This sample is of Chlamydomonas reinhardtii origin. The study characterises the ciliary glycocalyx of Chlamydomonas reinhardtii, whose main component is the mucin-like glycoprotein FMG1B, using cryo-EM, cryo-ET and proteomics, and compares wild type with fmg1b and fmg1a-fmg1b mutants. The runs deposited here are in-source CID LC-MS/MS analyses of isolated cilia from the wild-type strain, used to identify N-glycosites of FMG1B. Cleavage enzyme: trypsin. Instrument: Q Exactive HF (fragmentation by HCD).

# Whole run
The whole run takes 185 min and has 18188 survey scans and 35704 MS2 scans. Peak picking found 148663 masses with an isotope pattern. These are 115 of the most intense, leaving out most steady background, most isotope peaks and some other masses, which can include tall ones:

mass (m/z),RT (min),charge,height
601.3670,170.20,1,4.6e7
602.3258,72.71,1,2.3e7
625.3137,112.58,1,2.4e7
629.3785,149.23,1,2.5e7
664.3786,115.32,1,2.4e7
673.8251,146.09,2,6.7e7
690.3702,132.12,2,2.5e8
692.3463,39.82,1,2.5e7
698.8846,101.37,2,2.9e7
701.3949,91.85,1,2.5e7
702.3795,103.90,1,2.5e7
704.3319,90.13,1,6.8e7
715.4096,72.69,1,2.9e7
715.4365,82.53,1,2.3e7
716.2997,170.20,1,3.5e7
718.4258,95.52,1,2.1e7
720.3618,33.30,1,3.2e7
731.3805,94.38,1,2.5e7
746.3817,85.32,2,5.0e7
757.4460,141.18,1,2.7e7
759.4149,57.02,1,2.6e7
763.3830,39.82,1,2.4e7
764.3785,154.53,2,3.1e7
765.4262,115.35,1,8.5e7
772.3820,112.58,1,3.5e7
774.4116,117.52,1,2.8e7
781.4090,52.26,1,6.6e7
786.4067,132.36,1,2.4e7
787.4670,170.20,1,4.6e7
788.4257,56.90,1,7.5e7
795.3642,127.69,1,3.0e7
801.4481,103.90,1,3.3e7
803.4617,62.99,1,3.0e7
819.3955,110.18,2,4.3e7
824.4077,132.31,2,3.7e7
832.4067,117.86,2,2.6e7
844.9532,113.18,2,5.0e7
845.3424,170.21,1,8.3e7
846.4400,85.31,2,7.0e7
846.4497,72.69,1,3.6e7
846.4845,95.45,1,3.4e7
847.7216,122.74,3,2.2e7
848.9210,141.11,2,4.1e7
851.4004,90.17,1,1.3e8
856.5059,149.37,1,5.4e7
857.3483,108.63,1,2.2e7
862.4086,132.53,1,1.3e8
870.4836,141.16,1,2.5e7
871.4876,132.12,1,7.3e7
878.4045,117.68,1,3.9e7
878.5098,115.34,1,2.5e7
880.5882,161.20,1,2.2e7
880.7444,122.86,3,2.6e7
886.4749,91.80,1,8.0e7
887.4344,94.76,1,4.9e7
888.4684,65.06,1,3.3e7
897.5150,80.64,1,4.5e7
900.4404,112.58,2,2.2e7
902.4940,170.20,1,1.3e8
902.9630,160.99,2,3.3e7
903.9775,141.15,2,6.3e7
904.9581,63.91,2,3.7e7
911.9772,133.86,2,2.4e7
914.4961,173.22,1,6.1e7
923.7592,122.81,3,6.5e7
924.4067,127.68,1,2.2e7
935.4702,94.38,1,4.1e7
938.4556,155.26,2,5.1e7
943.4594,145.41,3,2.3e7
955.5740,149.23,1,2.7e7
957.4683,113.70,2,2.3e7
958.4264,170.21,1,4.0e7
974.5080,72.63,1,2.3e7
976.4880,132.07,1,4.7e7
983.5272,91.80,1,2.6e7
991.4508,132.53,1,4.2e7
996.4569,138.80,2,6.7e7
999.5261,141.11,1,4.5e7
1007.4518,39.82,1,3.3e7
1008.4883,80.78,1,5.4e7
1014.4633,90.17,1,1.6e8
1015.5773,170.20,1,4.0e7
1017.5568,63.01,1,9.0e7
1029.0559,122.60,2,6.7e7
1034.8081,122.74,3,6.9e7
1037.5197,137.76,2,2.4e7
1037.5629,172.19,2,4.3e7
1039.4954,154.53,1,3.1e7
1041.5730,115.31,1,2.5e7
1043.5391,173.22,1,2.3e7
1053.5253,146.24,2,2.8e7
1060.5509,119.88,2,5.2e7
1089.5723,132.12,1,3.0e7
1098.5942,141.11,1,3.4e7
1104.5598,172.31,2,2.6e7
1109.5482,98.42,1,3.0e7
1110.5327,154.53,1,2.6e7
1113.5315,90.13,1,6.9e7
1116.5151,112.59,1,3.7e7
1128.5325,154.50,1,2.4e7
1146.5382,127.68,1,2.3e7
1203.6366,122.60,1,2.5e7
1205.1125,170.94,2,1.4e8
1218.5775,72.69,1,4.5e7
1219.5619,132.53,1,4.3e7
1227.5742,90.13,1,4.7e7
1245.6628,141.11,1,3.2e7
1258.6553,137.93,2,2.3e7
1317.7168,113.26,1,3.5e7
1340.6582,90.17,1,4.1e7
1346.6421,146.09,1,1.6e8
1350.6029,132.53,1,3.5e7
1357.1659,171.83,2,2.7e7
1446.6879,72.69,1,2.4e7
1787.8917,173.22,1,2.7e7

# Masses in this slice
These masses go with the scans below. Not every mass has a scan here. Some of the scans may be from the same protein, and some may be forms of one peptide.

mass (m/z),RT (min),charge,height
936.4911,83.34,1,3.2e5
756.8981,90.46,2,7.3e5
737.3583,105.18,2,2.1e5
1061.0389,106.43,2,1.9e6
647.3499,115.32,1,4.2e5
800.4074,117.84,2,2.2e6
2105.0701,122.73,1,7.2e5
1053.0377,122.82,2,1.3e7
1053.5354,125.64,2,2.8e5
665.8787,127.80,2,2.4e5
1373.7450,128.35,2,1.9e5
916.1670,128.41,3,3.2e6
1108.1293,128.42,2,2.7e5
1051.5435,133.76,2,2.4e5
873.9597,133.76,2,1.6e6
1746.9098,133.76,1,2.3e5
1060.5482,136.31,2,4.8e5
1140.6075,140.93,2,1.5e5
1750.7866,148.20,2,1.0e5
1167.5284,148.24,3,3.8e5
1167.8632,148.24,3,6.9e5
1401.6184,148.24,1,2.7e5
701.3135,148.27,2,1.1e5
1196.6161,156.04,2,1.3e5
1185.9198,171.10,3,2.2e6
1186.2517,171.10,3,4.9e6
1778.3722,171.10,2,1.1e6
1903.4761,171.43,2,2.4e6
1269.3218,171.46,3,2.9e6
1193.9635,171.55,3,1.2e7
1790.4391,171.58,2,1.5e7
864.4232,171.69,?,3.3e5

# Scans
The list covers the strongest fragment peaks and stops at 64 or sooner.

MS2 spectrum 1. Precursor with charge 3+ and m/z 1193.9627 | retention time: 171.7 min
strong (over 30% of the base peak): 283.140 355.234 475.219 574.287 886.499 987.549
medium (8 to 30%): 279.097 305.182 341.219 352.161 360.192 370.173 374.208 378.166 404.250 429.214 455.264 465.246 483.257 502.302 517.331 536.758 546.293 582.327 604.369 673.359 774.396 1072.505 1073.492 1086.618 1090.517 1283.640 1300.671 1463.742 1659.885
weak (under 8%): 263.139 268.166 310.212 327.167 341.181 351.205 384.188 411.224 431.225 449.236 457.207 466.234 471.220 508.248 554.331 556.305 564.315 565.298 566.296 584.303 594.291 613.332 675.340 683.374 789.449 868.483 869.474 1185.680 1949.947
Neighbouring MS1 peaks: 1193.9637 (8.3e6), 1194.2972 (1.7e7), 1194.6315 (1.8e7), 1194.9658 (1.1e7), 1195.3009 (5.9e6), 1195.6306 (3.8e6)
Sequences that fit:
1) LQLFGGSDNTGPLYVTGSIPVYDVVTPGQSIVSAK (prob. 90%)
Source protein: Uncharacterized protein (CHLRE_09g392867v5, A0A2K3DCH9)
Explained peaks:
* 305.182 = y3
* 404.250 = y4
* 517.331 = y5
* 604.369 = y6
* 789.449 = y8
* 886.499 = y9
* 987.549 = y10
* 1086.618 = y11
* 1185.680 = y12
* 1659.885 = y16
* 355.234 = b3
* 502.302 = b4
* 1090.517 = b11
* 1300.671 = b13
* 868.483 = y9-H2O
* 869.474 = y9-NH3
* 1072.505 = b11-H2O
* 1073.492 = b11-NH3
* 1283.640 = b13-NH3
* 268.166 = internal GPL
* 283.140 = internal PGQ
* 310.212 = internal IPV
* 360.192 = internal PVY
* 370.173 = internal NTGP
* 374.208 = internal PLY
* 378.166 = internal VYD
* 384.188 = internal TPGQ
* 431.225 = internal GPLY
* 475.219 = internal PVYD
* 483.257 = internal PGQSI
* 574.287 = internal PVYDV
* 582.327 = internal PGQSIV
* 673.359 = internal PVYDVV

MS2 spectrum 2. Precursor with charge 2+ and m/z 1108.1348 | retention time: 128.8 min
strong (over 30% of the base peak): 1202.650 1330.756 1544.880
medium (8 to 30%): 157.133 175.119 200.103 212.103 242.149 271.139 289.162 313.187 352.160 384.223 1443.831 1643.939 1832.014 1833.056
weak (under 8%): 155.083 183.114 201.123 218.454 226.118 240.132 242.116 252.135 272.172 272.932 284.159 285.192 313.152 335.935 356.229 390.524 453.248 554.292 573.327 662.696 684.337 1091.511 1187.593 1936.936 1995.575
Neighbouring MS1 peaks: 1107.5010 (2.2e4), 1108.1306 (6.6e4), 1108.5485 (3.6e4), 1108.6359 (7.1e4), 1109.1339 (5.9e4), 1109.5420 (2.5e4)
Sequences that fit:
1) AIGAASTVTIKPTFVSAVATGPR (prob. 90%)
Source protein: Uncharacterized protein (CHLRE_09g392867v5, A0A2K3DCH9)
Explained peaks:
* 175.119 = y1
* 272.172 = y2
* 1202.650 = y12
* 1330.756 = y13
* 1443.831 = y14
* 1643.939 = y16
* 1832.014 = y18
* 242.149 = b3
* 313.187 = b4
* 384.223 = b5
* 1544.880 = b16
* 453.248 = b6-H2O
* 554.292 = b7-H2O
* 157.133 = a2
* 285.192 = a4
* 356.229 = a5
* 155.083 = internal GP
* 183.114 = internal TV-H2O
* 200.103 = internal GAA
* 201.123 = internal TV

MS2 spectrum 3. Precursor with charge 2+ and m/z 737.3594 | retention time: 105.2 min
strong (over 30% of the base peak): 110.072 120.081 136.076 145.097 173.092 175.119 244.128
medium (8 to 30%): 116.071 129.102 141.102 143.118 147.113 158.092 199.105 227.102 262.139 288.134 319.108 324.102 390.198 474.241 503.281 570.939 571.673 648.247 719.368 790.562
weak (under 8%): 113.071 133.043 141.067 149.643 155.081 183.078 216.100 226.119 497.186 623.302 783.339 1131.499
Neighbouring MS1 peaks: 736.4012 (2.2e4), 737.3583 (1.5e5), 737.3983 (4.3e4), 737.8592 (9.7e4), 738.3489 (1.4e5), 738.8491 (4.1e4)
Sequences that fit:
1) TAAVFSAC[Carbamidomethyl]YLGADK (prob. 99%)
Source protein: Uncharacterized protein (CHLRE_09g392867v5, A0A2K3DCH9)
Explained peaks:
* 147.113 = y1
* 262.139 = y2
* 390.198 = y4
* 503.281 = y5
* 173.092 = b2
* 244.128 = b3
* 129.102 = y1-H2O
* 155.081 = b2-H2O
* 226.119 = b3-H2O
* 145.097 = a2
* 319.108 = internal SAC[Carbamidomethyl]
* 324.102 = internal C[Carbamidomethyl]Y
* 120.081 = Imm-F
* 133.043 = Imm-C(cam)
* 136.076 = Imm-Y

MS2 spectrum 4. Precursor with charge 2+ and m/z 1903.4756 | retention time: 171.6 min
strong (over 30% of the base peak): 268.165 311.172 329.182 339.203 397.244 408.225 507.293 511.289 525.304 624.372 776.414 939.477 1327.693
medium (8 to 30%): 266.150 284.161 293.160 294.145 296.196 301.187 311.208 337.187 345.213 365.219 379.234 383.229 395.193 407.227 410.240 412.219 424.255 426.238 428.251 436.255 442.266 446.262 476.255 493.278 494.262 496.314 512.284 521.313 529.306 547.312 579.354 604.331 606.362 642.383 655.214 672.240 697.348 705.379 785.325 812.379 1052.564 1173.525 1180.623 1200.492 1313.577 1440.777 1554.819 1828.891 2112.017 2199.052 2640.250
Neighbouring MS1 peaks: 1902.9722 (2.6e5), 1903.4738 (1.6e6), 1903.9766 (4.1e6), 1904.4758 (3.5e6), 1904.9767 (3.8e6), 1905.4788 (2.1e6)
Sequences that fit:
1) SLQVTLPVAASVPSSGLSPADC[Carbamidomethyl]NNIFQLYATGTTTPK (prob. 99%)
Source protein: Uncharacterized protein (CHLRE_09g392867v5, A0A2K3DCH9)
Explained peaks:
* 345.213 = y3
* 446.262 = y4
* 547.312 = y5
* 604.331 = y6
* 705.379 = y7
* 776.414 = y8
* 939.477 = y9
* 1052.564 = y10
* 1180.623 = y11
* 1327.693 = y12
* 1440.777 = y13
* 1554.819 = y14
* 1828.891 = y16
* 2112.017 = y19
* 2199.052 = y20
* 2640.250 = y25
* 329.182 = b3
* 428.251 = b4
* 642.383 = b6
* 311.172 = b3-H2O
* 410.240 = b4-H2O
* 511.289 = b5-H2O
* 624.372 = b6-H2O
* 301.187 = a3
* 266.150 = internal SVP-H2O
* 268.165 = internal PVA
* 284.161 = internal SVP
* 339.203 = internal PVAA
* 426.238 = internal PVAAS
* 442.266 = internal LQVT
* 476.255 = internal QLYA
* 525.304 = internal PVAASV
* 672.240 = internal PADC[Carbamidomethyl]NN

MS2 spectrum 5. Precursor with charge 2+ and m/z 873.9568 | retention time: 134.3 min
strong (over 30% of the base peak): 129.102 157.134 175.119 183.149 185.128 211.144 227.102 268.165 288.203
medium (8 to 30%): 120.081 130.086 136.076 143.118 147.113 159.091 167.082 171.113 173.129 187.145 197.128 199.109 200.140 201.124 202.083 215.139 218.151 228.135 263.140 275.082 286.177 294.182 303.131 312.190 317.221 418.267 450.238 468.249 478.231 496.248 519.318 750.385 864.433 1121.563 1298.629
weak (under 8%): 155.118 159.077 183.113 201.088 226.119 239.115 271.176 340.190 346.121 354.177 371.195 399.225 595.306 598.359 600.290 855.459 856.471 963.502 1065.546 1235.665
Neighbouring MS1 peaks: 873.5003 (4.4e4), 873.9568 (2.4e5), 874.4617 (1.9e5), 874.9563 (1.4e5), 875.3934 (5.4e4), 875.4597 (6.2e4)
Sequences that fit:
1) PLTSNLGTVNC[Carbamidomethyl]ATTGIK (prob. 99%)
Source protein: Uncharacterized protein (CHLRE_09g392867v5, A0A2K3DCH9)
Explained peaks:
* 147.113 = y1
* 317.221 = y3
* 418.267 = y4
* 519.318 = y5
* 750.385 = y7
* 864.433 = y8
* 963.502 = y9
* 1121.563 = y11
* 211.144 = b2
* 312.190 = b3
* 399.225 = b4
* 129.102 = y1-H2O
* 130.086 = y1-NH3
* 294.182 = b3-H2O
* 496.248 = b5-NH3
* 183.149 = a2
* 303.131 = internal TSN
* 346.121 = internal NC[Carbamidomethyl]A

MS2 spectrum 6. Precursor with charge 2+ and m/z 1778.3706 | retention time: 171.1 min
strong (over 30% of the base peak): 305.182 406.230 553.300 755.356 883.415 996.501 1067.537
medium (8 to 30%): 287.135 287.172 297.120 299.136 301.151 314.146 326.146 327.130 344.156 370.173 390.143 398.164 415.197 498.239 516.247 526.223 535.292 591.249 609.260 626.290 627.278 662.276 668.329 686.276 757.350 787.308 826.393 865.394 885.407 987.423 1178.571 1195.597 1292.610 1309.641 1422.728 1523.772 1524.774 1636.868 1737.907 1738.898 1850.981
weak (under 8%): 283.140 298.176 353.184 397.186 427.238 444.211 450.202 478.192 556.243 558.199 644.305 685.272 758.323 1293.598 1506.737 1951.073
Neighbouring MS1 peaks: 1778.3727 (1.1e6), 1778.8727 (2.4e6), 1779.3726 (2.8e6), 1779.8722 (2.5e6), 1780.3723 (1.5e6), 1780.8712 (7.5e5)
Sequences that fit:
1) TQANTGAC[Carbamidomethyl]SISSDANGAVLTLTLNQALGASDFTTGK (prob. 95%)
Source protein: Uncharacterized protein (CHLRE_09g392867v5, A0A2K3DCH9)
Explained peaks:
* 305.182 = y3
* 406.230 = y4
* 553.300 = y5
* 668.329 = y6
* 755.356 = y7
* 826.393 = y8
* 883.415 = y9
* 996.501 = y10
* 1067.537 = y11
* 1195.597 = y12
* 1309.641 = y13
* 1422.728 = y14
* 1523.772 = y15
* 1636.868 = y16
* 1737.907 = y17
* 1850.981 = y18
* 301.151 = b3
* 415.197 = b4
* 516.247 = b5
* 644.305 = b7
* 287.172 = y3-H2O
* 535.292 = y5-H2O
* 1178.571 = y12-NH3
* 1292.610 = y13-NH3
* 1506.737 = y15-NH3
* 283.140 = b3-H2O
* 397.186 = b4-H2O
* 398.164 = b4-NH3
* 498.239 = b5-H2O
* 556.243 = b6-NH3
* 626.290 = b7-H2O
* 627.278 = b7-NH3
* 787.308 = b8-NH3
* 987.423 = b10-NH3
* 287.135 = internal ANT
* 314.146 = internal QAN
* 344.156 = internal ANTG
* 390.143 = internal TGAC[Carbamidomethyl]
* 1524.774 = y15 M+1
* 1738.898 = y17 M+1

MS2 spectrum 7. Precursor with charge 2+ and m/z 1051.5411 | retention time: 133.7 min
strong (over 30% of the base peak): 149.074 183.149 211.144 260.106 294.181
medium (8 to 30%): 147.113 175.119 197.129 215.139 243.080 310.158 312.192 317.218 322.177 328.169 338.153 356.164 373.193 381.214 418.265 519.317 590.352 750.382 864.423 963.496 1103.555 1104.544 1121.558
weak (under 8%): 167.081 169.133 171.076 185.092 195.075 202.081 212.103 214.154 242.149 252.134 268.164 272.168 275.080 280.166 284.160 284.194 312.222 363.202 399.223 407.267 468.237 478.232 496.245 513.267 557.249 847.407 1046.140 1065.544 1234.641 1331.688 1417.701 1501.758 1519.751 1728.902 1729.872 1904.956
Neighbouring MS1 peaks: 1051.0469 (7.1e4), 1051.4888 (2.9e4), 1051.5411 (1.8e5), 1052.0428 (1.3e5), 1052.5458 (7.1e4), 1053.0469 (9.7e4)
Relative to scan 5, the neutral mass is about 355.17 Da heavier. The two peak together, so the shorter may have broken off the longer in the ion source. The peaks in common include scan 5's y1, y3, y4, y5, y7, y8, y9 and y11.
Sequences that fit:
1) MQLPLTSN[Ammonia-loss]LGTVNC[Carbamidomethyl]ATTGIK (prob. 70%)
Source protein: Uncharacterized protein (CHLRE_09g392867v5, A0A2K3DCH9), if the peptide is right
Explained peaks:
* 147.113 = y1
* 317.218 = y3
* 418.265 = y4
* 519.317 = y5
* 590.352 = y6
* 750.382 = y7
* 864.423 = y8
* 963.496 = y9
* 1121.558 = y11
* 1234.641 = y12
* 1331.688 = y13
* 1519.751 = y15
* 1729.872 = y17
* 260.106 = b2
* 373.193 = b3
* 847.407 = y8-NH3
* 1103.555 = y11-H2O
* 1104.544 = y11-NH3
* 1501.758 = y15-H2O
* 243.080 = b2-NH3
* 356.164 = b3-NH3
* 183.149 = internal LP-CO
* 197.129 = internal LT-H2O
* 211.144 = internal LP
* 214.154 = internal QL-CO
* 215.139 = internal LT
* 242.149 = internal QL
* 275.080 = internal NC[Carbamidomethyl]
* 294.181 = internal PLT-H2O
* 312.192 = internal PLT
* 399.223 = internal PLTS

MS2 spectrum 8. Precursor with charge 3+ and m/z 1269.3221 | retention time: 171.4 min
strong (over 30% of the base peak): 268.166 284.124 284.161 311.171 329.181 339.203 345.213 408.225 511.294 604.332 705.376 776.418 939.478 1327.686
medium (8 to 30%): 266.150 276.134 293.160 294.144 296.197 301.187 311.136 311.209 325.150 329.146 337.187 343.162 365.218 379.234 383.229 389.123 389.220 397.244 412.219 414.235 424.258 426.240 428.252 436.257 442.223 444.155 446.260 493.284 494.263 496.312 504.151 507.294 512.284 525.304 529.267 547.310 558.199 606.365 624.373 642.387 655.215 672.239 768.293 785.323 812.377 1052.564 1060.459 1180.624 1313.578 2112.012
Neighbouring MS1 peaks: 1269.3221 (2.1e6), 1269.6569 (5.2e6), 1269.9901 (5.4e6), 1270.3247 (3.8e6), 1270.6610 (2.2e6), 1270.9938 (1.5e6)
The same neutral mass as scan 4, at another charge and at about the same time. The peaks in common include that scan's y6, y7, y8, y9, y10, y11, y12 and y19.
Sequences that fit:
1) SLQVTLPVAASVPSSGLSPADC[Carbamidomethyl]NNIFQLYATGTTTPK (prob. 90%)
Source protein: Uncharacterized protein (CHLRE_09g392867v5, A0A2K3DCH9)
Explained peaks:
* 345.213 = y3
* 446.260 = y4
* 547.310 = y5
* 604.332 = y6
* 705.376 = y7
* 776.418 = y8
* 939.478 = y9
* 1052.564 = y10
* 1180.624 = y11
* 1327.686 = y12
* 2112.012 = y19
* 329.181 = b3
* 428.252 = b4
* 642.387 = b6
* 311.171 = b3-H2O
* 511.294 = b5-H2O
* 624.373 = b6-H2O
* 301.187 = a3
* 266.150 = internal SVP-H2O
* 268.166 = internal PVA
* 284.124 = internal PAD
* 284.161 = internal SVP
* 329.146 = internal PSSG
* 339.203 = internal PVAA
* 389.123 = internal C[Carbamidomethyl]NN
* 389.220 = internal IFQ
* 444.155 = internal PADC[Carbamidomethyl]
* 504.151 = internal DC[Carbamidomethyl]NN
* 525.304 = internal PVAASV
* 558.199 = internal PADC[Carbamidomethyl]N
* 672.239 = internal PADC[Carbamidomethyl]NN

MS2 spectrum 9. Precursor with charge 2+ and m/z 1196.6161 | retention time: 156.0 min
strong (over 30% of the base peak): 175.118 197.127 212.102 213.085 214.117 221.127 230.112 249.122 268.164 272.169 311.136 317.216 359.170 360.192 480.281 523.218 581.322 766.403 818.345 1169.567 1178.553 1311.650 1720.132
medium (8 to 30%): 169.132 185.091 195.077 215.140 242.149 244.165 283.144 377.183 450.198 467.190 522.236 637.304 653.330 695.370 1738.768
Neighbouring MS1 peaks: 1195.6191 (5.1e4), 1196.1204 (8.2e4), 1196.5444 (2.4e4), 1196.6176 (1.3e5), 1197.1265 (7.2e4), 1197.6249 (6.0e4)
Sequences that fit:
1) QTFYLTLAAAAASTTNANTYAVK as its M+1 isotope (prob. 90%)
Source protein: Uncharacterized protein (CHLRE_09g392867v5, A0A2K3DCH9)
Explained peaks:
* 317.216 = y3
* 480.281 = y4
* 581.322 = y5
* 695.370 = y6
* 766.403 = y7
* 1169.567 = y11
* 1311.650 = y13
* 230.112 = b2
* 377.183 = b3
* 653.330 = b5
* 212.102 = b2-H2O
* 213.085 = b2-NH3
* 359.170 = b3-H2O
* 522.236 = b4-H2O
* 523.218 = b4-NH3
* 197.127 = internal LT-H2O
* 214.117 = internal AAA
* 215.140 = internal LT
* 221.127 = internal TF-CO
* 249.122 = internal TF
* 283.144 = internal FY-CO
* 311.136 = internal FY
* 450.198 = internal ANTY

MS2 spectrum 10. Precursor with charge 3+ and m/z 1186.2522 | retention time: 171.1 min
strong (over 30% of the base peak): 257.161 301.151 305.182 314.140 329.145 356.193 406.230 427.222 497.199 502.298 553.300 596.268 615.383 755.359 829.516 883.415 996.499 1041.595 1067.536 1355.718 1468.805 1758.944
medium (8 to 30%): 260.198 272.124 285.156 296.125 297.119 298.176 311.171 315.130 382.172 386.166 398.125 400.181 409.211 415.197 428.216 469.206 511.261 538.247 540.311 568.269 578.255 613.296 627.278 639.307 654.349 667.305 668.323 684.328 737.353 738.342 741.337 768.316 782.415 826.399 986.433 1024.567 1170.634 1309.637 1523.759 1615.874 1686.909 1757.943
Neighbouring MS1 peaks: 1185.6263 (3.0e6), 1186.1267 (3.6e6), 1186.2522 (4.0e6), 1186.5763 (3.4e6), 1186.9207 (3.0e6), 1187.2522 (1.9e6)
Sequences that fit:
1) TQANTGAC[Carbamidomethyl]SISSDANGAVLTLTLNQALGASDFTTGK as its M+1 isotope (prob. 75%)
2) TQANTGAC[Carbamidomethyl]SISSDAN[Deamidated]GAVLTLTLNQALGASDFTTGK (prob. 15%)
Source protein: Uncharacterized protein (CHLRE_09g392867v5, A0A2K3DCH9)
Explained peaks (best match):
* 305.182 = y3
* 406.230 = y4
* 553.300 = y5
* 668.323 = y6
* 755.359 = y7
* 826.399 = y8
* 883.415 = y9
* 996.499 = y10
* 1067.536 = y11
* 1309.637 = y13
* 1523.759 = y15
* 301.151 = b3
* 415.197 = b4
* 737.353 = y7-H2O
* 627.278 = b7-NH3
* 986.433 = b10-H2O
* 356.193 = internal LNQ

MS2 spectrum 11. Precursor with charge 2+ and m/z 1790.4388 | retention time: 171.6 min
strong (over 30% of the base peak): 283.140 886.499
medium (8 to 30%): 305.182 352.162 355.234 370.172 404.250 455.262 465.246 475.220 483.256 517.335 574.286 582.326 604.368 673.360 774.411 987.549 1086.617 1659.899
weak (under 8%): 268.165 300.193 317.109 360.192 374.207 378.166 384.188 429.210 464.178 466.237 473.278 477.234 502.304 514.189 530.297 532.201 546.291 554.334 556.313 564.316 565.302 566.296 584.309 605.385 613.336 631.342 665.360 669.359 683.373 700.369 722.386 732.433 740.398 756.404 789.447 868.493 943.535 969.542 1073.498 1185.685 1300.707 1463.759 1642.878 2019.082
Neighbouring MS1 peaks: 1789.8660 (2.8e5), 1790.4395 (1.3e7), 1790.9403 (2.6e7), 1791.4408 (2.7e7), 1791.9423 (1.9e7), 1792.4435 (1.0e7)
Same neutral mass as scan 1, in a different charge state and at about the same time. Recurring here: that scan's y5, y6, y8, y9, y10, y11, y12 and y16.
Sequences that fit:
1) LQLFGGSDNTGPLYVTGSIPVYDVVTPGQSIVSAK (prob. 90%)
Source protein: Uncharacterized protein (CHLRE_09g392867v5, A0A2K3DCH9)
Explained peaks:
* 305.182 = y3
* 404.250 = y4
* 517.335 = y5
* 604.368 = y6
* 732.433 = y7
* 789.447 = y8
* 886.499 = y9
* 987.549 = y10
* 1086.617 = y11
* 1185.685 = y12
* 1300.707 = y13
* 1659.899 = y16
* 355.234 = b3
* 502.304 = b4
* 868.493 = y9-H2O
* 969.542 = y10-H2O
* 1642.878 = y16-NH3
* 1073.498 = b11-NH3
* 268.165 = internal GPL
* 283.140 = internal PGQ
* 300.193 = internal VVT
* 317.109 = internal SDN
* 360.192 = internal PVY
* 370.172 = internal NTGP
* 374.207 = internal PLY
* 378.166 = internal VYD
* 384.188 = internal TPGQ
* 473.278 = internal PLYV
* 475.220 = internal PVYD
* 477.234 = internal VYDV
* 483.256 = internal PGQSI
* 574.286 = internal PVYDV
* 582.326 = internal PGQSIV
* 631.342 = internal PLYVTG
* 673.360 = internal PVYDVV

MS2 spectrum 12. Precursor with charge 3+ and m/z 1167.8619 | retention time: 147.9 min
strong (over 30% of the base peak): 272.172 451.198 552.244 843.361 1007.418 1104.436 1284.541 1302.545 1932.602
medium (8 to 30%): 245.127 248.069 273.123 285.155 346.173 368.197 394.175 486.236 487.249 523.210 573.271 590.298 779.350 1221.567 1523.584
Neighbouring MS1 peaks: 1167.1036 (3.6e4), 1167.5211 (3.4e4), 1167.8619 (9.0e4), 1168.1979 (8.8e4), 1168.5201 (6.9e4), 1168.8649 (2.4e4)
Sequences that fit:
1) SPFTGTANC[Carbamidomethyl]AITFSC[Carbamidomethyl]GGTGLVVPTC[Carbamidomethyl]TGSFTGC[Carbamidomethyl]SK as its M+1 isotope (prob. 60%)
Source protein: Uncharacterized protein (CHLRE_09g392867v5, A0A2K3DCH9), if the peptide is right
Explained peaks:
* 394.175 = y3
* 451.198 = y4
* 552.244 = y5
* 843.361 = y8
* 1104.436 = y10
* 1302.545 = y12
* 1007.418 = b10
* 1221.567 = b12
* 1284.541 = y12-H2O
* 573.271 = b6-H2O
* 245.127 = internal PF
* 248.069 = internal SC[Carbamidomethyl]
* 346.173 = internal PFT

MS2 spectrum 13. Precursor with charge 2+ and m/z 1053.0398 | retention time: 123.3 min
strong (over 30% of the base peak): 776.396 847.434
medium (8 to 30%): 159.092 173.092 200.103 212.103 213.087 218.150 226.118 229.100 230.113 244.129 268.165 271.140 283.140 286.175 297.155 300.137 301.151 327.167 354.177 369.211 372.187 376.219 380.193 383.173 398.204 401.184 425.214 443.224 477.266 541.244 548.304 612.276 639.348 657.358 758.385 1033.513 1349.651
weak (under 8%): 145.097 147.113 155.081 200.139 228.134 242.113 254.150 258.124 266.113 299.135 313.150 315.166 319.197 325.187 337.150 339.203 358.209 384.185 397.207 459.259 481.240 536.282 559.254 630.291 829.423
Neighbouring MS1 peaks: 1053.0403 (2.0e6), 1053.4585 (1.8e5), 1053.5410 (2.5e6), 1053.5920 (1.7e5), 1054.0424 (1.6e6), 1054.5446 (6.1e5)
Sequences that fit:
1) AAQTALTVGSTAWAPMATGTAK (prob. 99%)
Source protein: Uncharacterized protein (CHLRE_09g392867v5, A0A2K3DCH9)
Explained peaks:
* 147.113 = y1
* 218.150 = y2
* 319.197 = y3
* 376.219 = y4
* 477.266 = y5
* 548.304 = y6
* 776.396 = y8
* 847.434 = y9
* 1033.513 = y10
* 1349.651 = y14
* 271.140 = b3
* 372.187 = b4
* 443.224 = b5
* 657.358 = b7
* 200.139 = y2-H2O
* 358.209 = y4-H2O
* 459.259 = y5-H2O
* 758.385 = y8-H2O
* 829.423 = y9-H2O
* 354.177 = b4-H2O
* 425.214 = b5-H2O
* 639.348 = b7-H2O
* 145.097 = internal TA-CO
* 155.081 = internal TA-H2O
* 173.092 = internal TA
* 200.103 = internal AQ
* 212.103 = internal QT-H2O
* 226.118 = internal VGS-H2O
* 229.100 = internal PM
* 230.113 = internal QT
* 244.129 = internal VGS
* 258.124 = internal AW
* 268.165 = internal TAL-H2O
* 283.140 = internal AQT-H2O
* 286.175 = internal TAL
* 300.137 = internal APM
* 301.151 = internal AQT
* 401.184 = internal PMAT
* 559.254 = internal PMATGT
* 159.092 = Imm-W

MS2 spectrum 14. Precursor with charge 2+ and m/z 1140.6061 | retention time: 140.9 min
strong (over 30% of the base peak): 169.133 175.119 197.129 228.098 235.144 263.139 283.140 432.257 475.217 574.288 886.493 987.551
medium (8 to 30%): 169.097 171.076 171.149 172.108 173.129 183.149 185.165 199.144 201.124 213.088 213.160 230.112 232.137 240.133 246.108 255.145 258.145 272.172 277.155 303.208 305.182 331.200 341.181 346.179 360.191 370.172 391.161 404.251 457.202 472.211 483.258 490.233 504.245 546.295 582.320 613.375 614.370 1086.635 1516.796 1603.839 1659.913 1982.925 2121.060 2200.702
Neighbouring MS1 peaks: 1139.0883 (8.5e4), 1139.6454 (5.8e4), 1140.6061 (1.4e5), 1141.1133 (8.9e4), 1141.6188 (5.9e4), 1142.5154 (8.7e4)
Relative to scan 11, the neutral mass is about 1299.67 Da lighter. Shared peaks include scan 11's y3, y4, y9, y10 and y16.
Sequences that fit:
1) YVTGSIPVYDVVTPGQSIVSAK (prob. 90%)
Source protein: Uncharacterized protein (CHLRE_09g392867v5, A0A2K3DCH9)
Explained peaks:
* 305.182 = y3
* 404.251 = y4
* 886.493 = y9
* 987.551 = y10
* 1659.913 = y16
* 263.139 = b2
* 201.124 = y2-NH3
* 346.179 = b3-H2O
* 490.233 = b5-H2O
* 235.144 = a2
* 228.098 = internal TGS-H2O
* 240.133 = internal VTG-H2O
* 246.108 = internal TGS
* 258.145 = internal VTG
* 283.140 = internal PGQ
* 360.191 = internal PVY
* 370.172 = internal PGQS
* 475.217 = internal PVYD
* 483.258 = internal PGQSI
* 574.288 = internal PVYDV

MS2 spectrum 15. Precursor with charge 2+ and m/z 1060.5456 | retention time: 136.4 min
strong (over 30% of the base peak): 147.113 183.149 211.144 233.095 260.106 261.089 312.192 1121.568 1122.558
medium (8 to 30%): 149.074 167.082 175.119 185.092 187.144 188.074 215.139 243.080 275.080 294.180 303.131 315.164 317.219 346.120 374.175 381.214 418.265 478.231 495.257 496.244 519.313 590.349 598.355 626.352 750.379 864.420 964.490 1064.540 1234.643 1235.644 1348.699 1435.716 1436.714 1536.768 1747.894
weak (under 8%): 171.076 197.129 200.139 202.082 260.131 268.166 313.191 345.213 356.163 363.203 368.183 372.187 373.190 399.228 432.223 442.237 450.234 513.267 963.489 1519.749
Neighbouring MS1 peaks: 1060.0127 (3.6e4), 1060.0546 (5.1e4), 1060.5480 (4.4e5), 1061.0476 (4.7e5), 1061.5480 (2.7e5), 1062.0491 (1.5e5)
Sequences that fit:
1) MQLPLTSNLGTVNC[Carbamidomethyl]ATTGIK as its M+1 isotope (prob. 65%)
2) MQLPLTSN[Deamidated]LGTVNC[Carbamidomethyl]ATTGIK (prob. 10%)
Source protein: Uncharacterized protein (CHLRE_09g392867v5, A0A2K3DCH9), if the peptide is right
Explained peaks (best match):
* 147.113 = y1
* 317.219 = y3
* 418.265 = y4
* 519.313 = y5
* 590.349 = y6
* 750.379 = y7
* 864.420 = y8
* 963.489 = y9
* 1064.540 = y10
* 1121.568 = y11
* 1234.643 = y12
* 1348.699 = y13
* 1435.716 = y14
* 1536.768 = y15
* 260.106 = b2
* 373.190 = b3
* 1519.749 = y15-NH3
* 243.080 = b2-NH3
* 356.163 = b3-NH3
* 294.180 = internal PLT-H2O
* 303.131 = internal TSN
* 312.192 = internal PLT
* 315.164 = internal SNL
* 346.120 = internal NC[Carbamidomethyl]A
* 372.187 = internal SNLG
* 513.267 = internal PLTSN
* 626.352 = internal PLTSNL
* 964.490 = y9 M+1
* 1235.644 = y12 M+1
* 1436.714 = y14 M+1

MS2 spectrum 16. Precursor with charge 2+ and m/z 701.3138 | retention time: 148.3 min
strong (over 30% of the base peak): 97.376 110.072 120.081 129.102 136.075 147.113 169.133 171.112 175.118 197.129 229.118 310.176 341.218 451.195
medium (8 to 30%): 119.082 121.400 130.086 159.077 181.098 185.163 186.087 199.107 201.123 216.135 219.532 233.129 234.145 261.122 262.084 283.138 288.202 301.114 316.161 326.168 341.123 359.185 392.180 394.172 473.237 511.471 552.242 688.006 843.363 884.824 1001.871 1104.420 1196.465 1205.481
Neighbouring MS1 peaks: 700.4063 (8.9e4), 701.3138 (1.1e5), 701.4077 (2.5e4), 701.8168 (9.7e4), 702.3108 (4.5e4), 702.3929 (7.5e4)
Sequences that fit:
1) VPTC[Carbamidomethyl]TGSFTGC[Carbamidomethyl]SK (prob. 99%)
Source protein: Uncharacterized protein (CHLRE_09g392867v5, A0A2K3DCH9)
Explained peaks:
* 147.113 = y1
* 234.145 = y2
* 394.172 = y3
* 451.195 = y4
* 552.242 = y5
* 843.363 = y8
* 1205.481 = y11
* 197.129 = b2
* 129.102 = y1-H2O
* 130.086 = y1-NH3
* 216.135 = y2-H2O
* 169.133 = a2
* 120.081 = Imm-F

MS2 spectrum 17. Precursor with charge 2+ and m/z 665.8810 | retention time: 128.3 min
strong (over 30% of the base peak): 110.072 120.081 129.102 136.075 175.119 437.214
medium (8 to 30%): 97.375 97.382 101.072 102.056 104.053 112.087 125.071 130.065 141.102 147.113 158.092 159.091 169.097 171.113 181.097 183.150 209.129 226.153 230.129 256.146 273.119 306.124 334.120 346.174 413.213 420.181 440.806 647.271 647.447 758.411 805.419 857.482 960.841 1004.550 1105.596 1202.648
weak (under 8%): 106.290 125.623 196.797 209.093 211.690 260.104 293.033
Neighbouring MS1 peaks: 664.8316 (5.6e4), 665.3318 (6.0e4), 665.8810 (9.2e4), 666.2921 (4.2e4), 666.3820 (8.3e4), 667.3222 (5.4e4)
Sequences that fit:
1) KPTFVSAVATGPR (prob. 99%)
Source protein: Uncharacterized protein (CHLRE_09g392867v5, A0A2K3DCH9)
Explained peaks:
* 175.119 = y1
* 758.411 = y8
* 857.482 = y9
* 1004.550 = y10
* 1105.596 = y11
* 1202.648 = y12
* 226.153 = b2
* 158.092 = y1-NH3
* 413.213 = y4-NH3
* 209.129 = b2-NH3
* 346.174 = internal PTF
* 112.087 = Imm-R-NH3
* 120.081 = Imm-F

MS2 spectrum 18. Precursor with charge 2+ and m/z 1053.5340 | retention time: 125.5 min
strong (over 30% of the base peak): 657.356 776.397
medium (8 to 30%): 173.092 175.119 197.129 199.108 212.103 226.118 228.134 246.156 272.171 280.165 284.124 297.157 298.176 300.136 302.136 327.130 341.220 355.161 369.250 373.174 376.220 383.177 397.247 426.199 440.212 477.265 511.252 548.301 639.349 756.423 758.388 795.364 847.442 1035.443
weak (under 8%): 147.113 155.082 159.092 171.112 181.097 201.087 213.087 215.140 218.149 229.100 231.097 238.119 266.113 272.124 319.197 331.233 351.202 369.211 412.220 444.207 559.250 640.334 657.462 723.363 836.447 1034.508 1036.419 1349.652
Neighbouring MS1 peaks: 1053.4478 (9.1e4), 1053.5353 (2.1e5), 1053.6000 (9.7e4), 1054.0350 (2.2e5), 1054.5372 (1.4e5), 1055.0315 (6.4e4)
Compared with scan 13, the neutral mass is about 0.99 Da heavier. The peaks in common include that scan's y2, y3, y4, y5, y6, y8, y9 and y14. Shifted by that mass: that scan's b3 to 272.124, b4 to 373.174, b5 to 444.207.
Sequences that fit:
1) AAQ[Deamidated]TALTVGSTAWAPMATGTAK (prob. 95%)
Source protein: Uncharacterized protein (CHLRE_09g392867v5, A0A2K3DCH9)
Explained peaks:
* 147.113 = y1
* 218.149 = y2
* 319.197 = y3
* 376.220 = y4
* 477.265 = y5
* 548.301 = y6
* 776.397 = y8
* 847.442 = y9
* 1349.652 = y14
* 272.124 = b3
* 373.174 = b4
* 444.207 = b5
* 758.388 = y8-H2O
* 355.161 = b4-H2O
* 426.199 = b5-H2O
* 640.334 = b7-H2O
* 284.124 = internal AQ[Deamidated]T-H2O
* 300.136 = internal APM
* 302.136 = internal AQ[Deamidated]T
* 559.250 = internal PMATGT
* 159.092 = Imm-W

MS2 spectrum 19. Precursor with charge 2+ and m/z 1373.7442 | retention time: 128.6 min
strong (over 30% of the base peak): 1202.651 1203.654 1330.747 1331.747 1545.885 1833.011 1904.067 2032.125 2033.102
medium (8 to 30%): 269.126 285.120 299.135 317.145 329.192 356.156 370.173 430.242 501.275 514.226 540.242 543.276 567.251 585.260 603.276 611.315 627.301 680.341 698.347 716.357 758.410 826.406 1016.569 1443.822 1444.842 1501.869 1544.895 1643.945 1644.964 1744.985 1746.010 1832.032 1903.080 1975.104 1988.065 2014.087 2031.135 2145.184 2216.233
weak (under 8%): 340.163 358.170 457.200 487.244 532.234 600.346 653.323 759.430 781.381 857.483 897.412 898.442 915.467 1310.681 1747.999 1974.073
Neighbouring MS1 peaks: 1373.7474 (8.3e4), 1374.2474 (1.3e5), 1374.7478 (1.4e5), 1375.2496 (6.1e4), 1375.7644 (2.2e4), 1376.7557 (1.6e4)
Compared with scan 2, this peptide measures about 531.22 Da heavier. Recurring here: that scan's y12, y13, y14, y16 and y18.
Sequences that fit:
1) AGSASGTAIGAASTVTIKPTFVSAVATGPR (prob. 99%)
Source protein: Uncharacterized protein (CHLRE_09g392867v5, A0A2K3DCH9)
Explained peaks:
* 329.192 = y3
* 430.242 = y4
* 501.275 = y5
* 600.346 = y6
* 758.410 = y8
* 857.483 = y9
* 1202.651 = y12
* 1330.747 = y13
* 1443.822 = y14
* 1544.895 = y15
* 1643.945 = y16
* 1744.985 = y17
* 1832.032 = y18
* 1903.080 = y19
* 1974.073 = y20
* 2031.135 = y21
* 532.234 = b7
* 603.276 = b8
* 716.357 = b9
* 915.467 = b12
* 2014.087 = y21-NH3
* 269.126 = b4-H2O
* 356.156 = b5-H2O
* 514.226 = b7-H2O
* 585.260 = b8-H2O
* 698.347 = b9-H2O
* 826.406 = b11-H2O
* 317.145 = internal ASGT
* 1203.654 = y12 M+1
* 1331.747 = y13 M+1

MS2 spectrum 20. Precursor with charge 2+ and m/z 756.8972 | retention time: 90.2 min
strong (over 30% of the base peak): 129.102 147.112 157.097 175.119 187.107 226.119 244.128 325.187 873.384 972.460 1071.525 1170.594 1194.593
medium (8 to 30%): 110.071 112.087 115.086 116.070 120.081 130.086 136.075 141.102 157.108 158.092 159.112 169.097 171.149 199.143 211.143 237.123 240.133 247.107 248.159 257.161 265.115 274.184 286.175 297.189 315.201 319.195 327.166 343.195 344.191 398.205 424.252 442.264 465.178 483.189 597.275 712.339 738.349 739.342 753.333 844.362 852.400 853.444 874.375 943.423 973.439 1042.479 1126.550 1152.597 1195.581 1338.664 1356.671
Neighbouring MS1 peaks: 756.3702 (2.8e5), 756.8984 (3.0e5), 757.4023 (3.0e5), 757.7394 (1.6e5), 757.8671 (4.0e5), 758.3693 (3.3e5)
Sequences that fit:
1) GVSVVVVATSSADATK with a sodium ion in place of a proton (+21.982 Da); the site is not settled (prob. 90%)
Source protein: Uncharacterized protein (CHLRE_09g392867v5, A0A2K3DCH9)
Explained peaks:
* 147.112 = y1
* 248.159 = y2
* 319.195 = y3
* 873.384 = y9
* 972.460 = y10
* 1071.525 = y11
* 1170.594 = y12
* 157.097 = b2
* 244.128 = b3
* 343.195 = b4
* 442.264 = b5
* 1194.593 = b13
* 130.086 = y1-NH3
* 226.119 = b3-H2O
* 325.187 = b4-H2O
* 424.252 = b5-H2O
* 129.102 = a2
* 315.201 = a4
* 159.112 = internal VS-CO
* 169.097 = internal VS-H2O
* 171.149 = internal VV-CO
* 187.107 = internal VS
* 199.143 = internal VV
* 286.175 = internal VSV

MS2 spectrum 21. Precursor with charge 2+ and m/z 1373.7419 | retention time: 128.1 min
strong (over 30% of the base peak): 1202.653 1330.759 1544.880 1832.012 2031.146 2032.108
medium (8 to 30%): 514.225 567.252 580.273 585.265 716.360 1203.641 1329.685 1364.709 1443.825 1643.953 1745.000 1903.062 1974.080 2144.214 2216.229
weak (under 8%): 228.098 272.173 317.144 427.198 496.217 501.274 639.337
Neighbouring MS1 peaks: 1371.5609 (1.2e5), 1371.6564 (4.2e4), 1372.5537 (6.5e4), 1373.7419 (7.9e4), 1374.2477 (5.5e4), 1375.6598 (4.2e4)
Same precursor as scan 19 and at about the same time. Shared peaks include that scan's y14, y15, y16, y17, y18, y19, y20 and y21.
Sequences that fit:
1) AGSASGTAIGAASTVTIKPTFVSAVATGPR (prob. 90%)
Source protein: Uncharacterized protein (CHLRE_09g392867v5, A0A2K3DCH9)
Explained peaks:
* 272.173 = y2
* 501.274 = y5
* 1202.653 = y12
* 1330.759 = y13
* 1443.825 = y14
* 1544.880 = y15
* 1643.953 = y16
* 1745.000 = y17
* 1832.012 = y18
* 1903.062 = y19
* 1974.080 = y20
* 2031.146 = y21
* 2144.214 = y22
* 716.360 = b9
* 514.225 = b7-H2O
* 585.265 = b8-H2O
* 317.144 = internal ASGT

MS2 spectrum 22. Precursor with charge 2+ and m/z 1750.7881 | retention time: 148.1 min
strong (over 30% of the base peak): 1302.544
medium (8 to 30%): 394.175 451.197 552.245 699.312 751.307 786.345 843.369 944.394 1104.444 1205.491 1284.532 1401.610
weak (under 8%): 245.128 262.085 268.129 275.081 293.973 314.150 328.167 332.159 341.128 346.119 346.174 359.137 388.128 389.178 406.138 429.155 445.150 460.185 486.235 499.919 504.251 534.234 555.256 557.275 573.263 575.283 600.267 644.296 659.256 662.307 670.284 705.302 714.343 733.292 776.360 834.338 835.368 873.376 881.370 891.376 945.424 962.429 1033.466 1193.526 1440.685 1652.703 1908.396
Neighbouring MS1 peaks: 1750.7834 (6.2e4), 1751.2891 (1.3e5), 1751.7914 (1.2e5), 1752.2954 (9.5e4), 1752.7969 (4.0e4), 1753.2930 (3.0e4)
Against scan 16, this peptide measures about 2098.95 Da heavier. The peaks in common include scan 16's y3, y4, y5, y8 and y11.
Sequences that fit:
1) SPFTGTANC[Carbamidomethyl]AITFSC[Carbamidomethyl]GGTGLVVPTC[Carbamidomethyl]TGSFTGC[Carbamidomethyl]SK (prob. 90%)
Source protein: Uncharacterized protein (CHLRE_09g392867v5, A0A2K3DCH9)
Explained peaks:
* 394.175 = y3
* 451.197 = y4
* 552.245 = y5
* 699.312 = y6
* 786.345 = y7
* 843.369 = y8
* 1104.444 = y10
* 1205.491 = y11
* 1302.544 = y12
* 1401.610 = y13
* 332.159 = b3
* 662.307 = b7
* 776.360 = b8
* 534.234 = y5-H2O
* 1284.532 = y12-H2O
* 314.150 = b3-H2O
* 573.263 = b6-H2O
* 245.128 = internal PF
* 262.085 = internal TC[Carbamidomethyl]
* 275.081 = internal NC[Carbamidomethyl]
* 328.167 = internal PFT-H2O
* 341.128 = internal PTC[Carbamidomethyl]-H2O
* 346.119 = internal ANC[Carbamidomethyl]
* 346.174 = internal PFT
* 359.137 = internal PTC[Carbamidomethyl]
* 406.138 = internal C[Carbamidomethyl]TGS
* 460.185 = internal PTC[Carbamidomethyl]T
* 575.283 = internal PFTGTA

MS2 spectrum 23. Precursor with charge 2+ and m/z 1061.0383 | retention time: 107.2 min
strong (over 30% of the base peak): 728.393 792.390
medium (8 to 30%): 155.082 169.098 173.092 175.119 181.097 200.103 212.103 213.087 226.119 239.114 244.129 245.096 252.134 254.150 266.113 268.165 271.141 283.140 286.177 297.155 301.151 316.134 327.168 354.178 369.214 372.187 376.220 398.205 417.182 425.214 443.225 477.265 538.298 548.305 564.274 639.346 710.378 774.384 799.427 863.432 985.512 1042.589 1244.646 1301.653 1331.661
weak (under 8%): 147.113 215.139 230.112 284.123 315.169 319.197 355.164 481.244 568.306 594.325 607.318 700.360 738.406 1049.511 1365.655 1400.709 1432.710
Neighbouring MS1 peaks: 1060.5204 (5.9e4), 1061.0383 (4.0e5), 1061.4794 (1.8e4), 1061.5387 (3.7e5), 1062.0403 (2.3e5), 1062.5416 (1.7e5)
Relative to scan 13, this peptide measures about 16.00 Da heavier. Recurring here: that scan's b3, b4, b5, y1, y3, y4, y5 and y6. Shifted by that mass: that scan's y8 to 792.390, y9 to 863.432, y10 to 1049.511, y14 to 1365.655.
Sequences that fit:
1) AAQTALTVGSTAWAPM[Oxidation]ATGTAK (prob. 99%)
Source protein: Uncharacterized protein (CHLRE_09g392867v5, A0A2K3DCH9)
Explained peaks:
* 147.113 = y1
* 319.197 = y3
* 376.220 = y4
* 477.265 = y5
* 548.305 = y6
* 792.390 = y8
* 863.432 = y9
* 1049.511 = y10
* 1365.655 = y14
* 271.141 = b3
* 372.187 = b4
* 443.225 = b5
* 728.393 = y8-CH4SO
* 774.384 = y8-H2O
* 799.427 = y9-CH4SO
* 985.512 = y10-CH4SO
* 1301.653 = y14-CH4SO
* 1400.709 = y15-CH4SO
* 354.178 = b4-H2O
* 355.164 = b4-NH3
* 425.214 = b5-H2O
* 538.298 = b6-H2O
* 639.346 = b7-H2O
* 738.406 = b8-H2O
* 212.103 = internal ATG-H2O
* 226.119 = internal VGS-H2O
* 230.112 = internal ATG
* 244.129 = internal VGS
* 268.165 = internal TAL-H2O
* 283.140 = internal AQT-H2O
* 286.177 = internal TAL
* 301.151 = internal AQT
* 316.134 = internal APM[Oxidation]
* 417.182 = internal PM[Oxidation]AT

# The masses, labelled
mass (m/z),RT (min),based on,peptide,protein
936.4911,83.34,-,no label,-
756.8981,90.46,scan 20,"GVSVVVVATSSADATK plus a sodium ion in place of a proton (+21.982 Da), site not determined",Uncharacterized protein (A0A2K3DCH9)
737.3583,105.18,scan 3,TAAVFSAC[Carbamidomethyl]YLGADK,Uncharacterized protein (A0A2K3DCH9)
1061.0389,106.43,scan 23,AAQTALTVGSTAWAPM[Oxidation]ATGTAK,Uncharacterized protein (A0A2K3DCH9)
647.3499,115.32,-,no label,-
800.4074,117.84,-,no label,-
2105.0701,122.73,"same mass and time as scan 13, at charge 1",AAQTALTVGSTAWAPMATGTAK,Uncharacterized protein (A0A2K3DCH9)
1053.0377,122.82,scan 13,AAQTALTVGSTAWAPMATGTAK,Uncharacterized protein (A0A2K3DCH9)
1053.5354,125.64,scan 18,AAQ[Deamidated]TALTVGSTAWAPMATGTAK,Uncharacterized protein (A0A2K3DCH9)
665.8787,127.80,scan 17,KPTFVSAVATGPR,Uncharacterized protein (A0A2K3DCH9)
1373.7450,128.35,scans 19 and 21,AGSASGTAIGAASTVTIKPTFVSAVATGPR,Uncharacterized protein (A0A2K3DCH9)
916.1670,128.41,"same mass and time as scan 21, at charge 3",AGSASGTAIGAASTVTIKPTFVSAVATGPR,Uncharacterized protein (A0A2K3DCH9)
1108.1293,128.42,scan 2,AIGAASTVTIKPTFVSAVATGPR,Uncharacterized protein (A0A2K3DCH9)
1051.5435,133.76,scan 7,MQLPLTSN[Ammonia-loss]LGTVNC[Carbamidomethyl]ATTGIK (uncertain),"Uncharacterized protein (A0A2K3DCH9), if the peptide is right"
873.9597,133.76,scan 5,PLTSNLGTVNC[Carbamidomethyl]ATTGIK,Uncharacterized protein (A0A2K3DCH9)
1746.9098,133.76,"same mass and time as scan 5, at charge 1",PLTSNLGTVNC[Carbamidomethyl]ATTGIK,Uncharacterized protein (A0A2K3DCH9)
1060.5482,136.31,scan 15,MQLPLTSNLGTVNC[Carbamidomethyl]ATTGIK as its M+1 isotope (uncertain),"Uncharacterized protein (A0A2K3DCH9), if the peptide is right"
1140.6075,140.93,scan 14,YVTGSIPVYDVVTPGQSIVSAK,Uncharacterized protein (A0A2K3DCH9)
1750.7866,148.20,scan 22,SPFTGTANC[Carbamidomethyl]AITFSC[Carbamidomethyl]GGTGLVVPTC[Carbamidomethyl]TGSFTGC[Carbamidomethyl]SK,Uncharacterized protein (A0A2K3DCH9)
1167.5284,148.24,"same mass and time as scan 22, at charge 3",SPFTGTANC[Carbamidomethyl]AITFSC[Carbamidomethyl]GGTGLVVPTC[Carbamidomethyl]TGSFTGC[Carbamidomethyl]SK,Uncharacterized protein (A0A2K3DCH9)
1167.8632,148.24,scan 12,SPFTGTANC[Carbamidomethyl]AITFSC[Carbamidomethyl]GGTGLVVPTC[Carbamidomethyl]TGSFTGC[Carbamidomethyl]SK as its M+1 isotope (uncertain),"Uncharacterized protein (A0A2K3DCH9), if the peptide is right"
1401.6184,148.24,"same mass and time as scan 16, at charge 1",VPTC[Carbamidomethyl]TGSFTGC[Carbamidomethyl]SK,Uncharacterized protein (A0A2K3DCH9)
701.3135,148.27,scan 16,VPTC[Carbamidomethyl]TGSFTGC[Carbamidomethyl]SK,Uncharacterized protein (A0A2K3DCH9)
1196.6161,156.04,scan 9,QTFYLTLAAAAASTTNANTYAVK as its M+1 isotope,Uncharacterized protein (A0A2K3DCH9)
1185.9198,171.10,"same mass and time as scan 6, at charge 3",TQANTGAC[Carbamidomethyl]SISSDANGAVLTLTLNQALGASDFTTGK,Uncharacterized protein (A0A2K3DCH9)
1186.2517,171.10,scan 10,TQANTGAC[Carbamidomethyl]SISSDANGAVLTLTLNQALGASDFTTGK as its M+1 isotope (uncertain),Uncharacterized protein (A0A2K3DCH9)
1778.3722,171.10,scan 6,TQANTGAC[Carbamidomethyl]SISSDANGAVLTLTLNQALGASDFTTGK,Uncharacterized protein (A0A2K3DCH9)
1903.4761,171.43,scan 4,SLQVTLPVAASVPSSGLSPADC[Carbamidomethyl]NNIFQLYATGTTTPK,Uncharacterized protein (A0A2K3DCH9)
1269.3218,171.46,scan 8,SLQVTLPVAASVPSSGLSPADC[Carbamidomethyl]NNIFQLYATGTTTPK,Uncharacterized protein (A0A2K3DCH9)
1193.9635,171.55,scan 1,LQLFGGSDNTGPLYVTGSIPVYDVVTPGQSIVSAK,Uncharacterized protein (A0A2K3DCH9)
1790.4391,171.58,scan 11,LQLFGGSDNTGPLYVTGSIPVYDVVTPGQSIVSAK,Uncharacterized protein (A0A2K3DCH9)
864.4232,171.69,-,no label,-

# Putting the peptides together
- Scans 1, 2, 3, 4, 5, 6, 8, 9, 10, 11, 13, 14, 16, 17, 18, 19, 20, 21, 22 and 23: 14 peptides of Uncharacterized protein (CHLRE_09g392867v5, A0A2K3DCH9). These scans cover residues 1765-1786, 1878-1907, 2110-2143, 2253-2326, 2383-2399 and 2409-2495 of its 4389 residues. Scans 7, 12 and 15 may belong here too.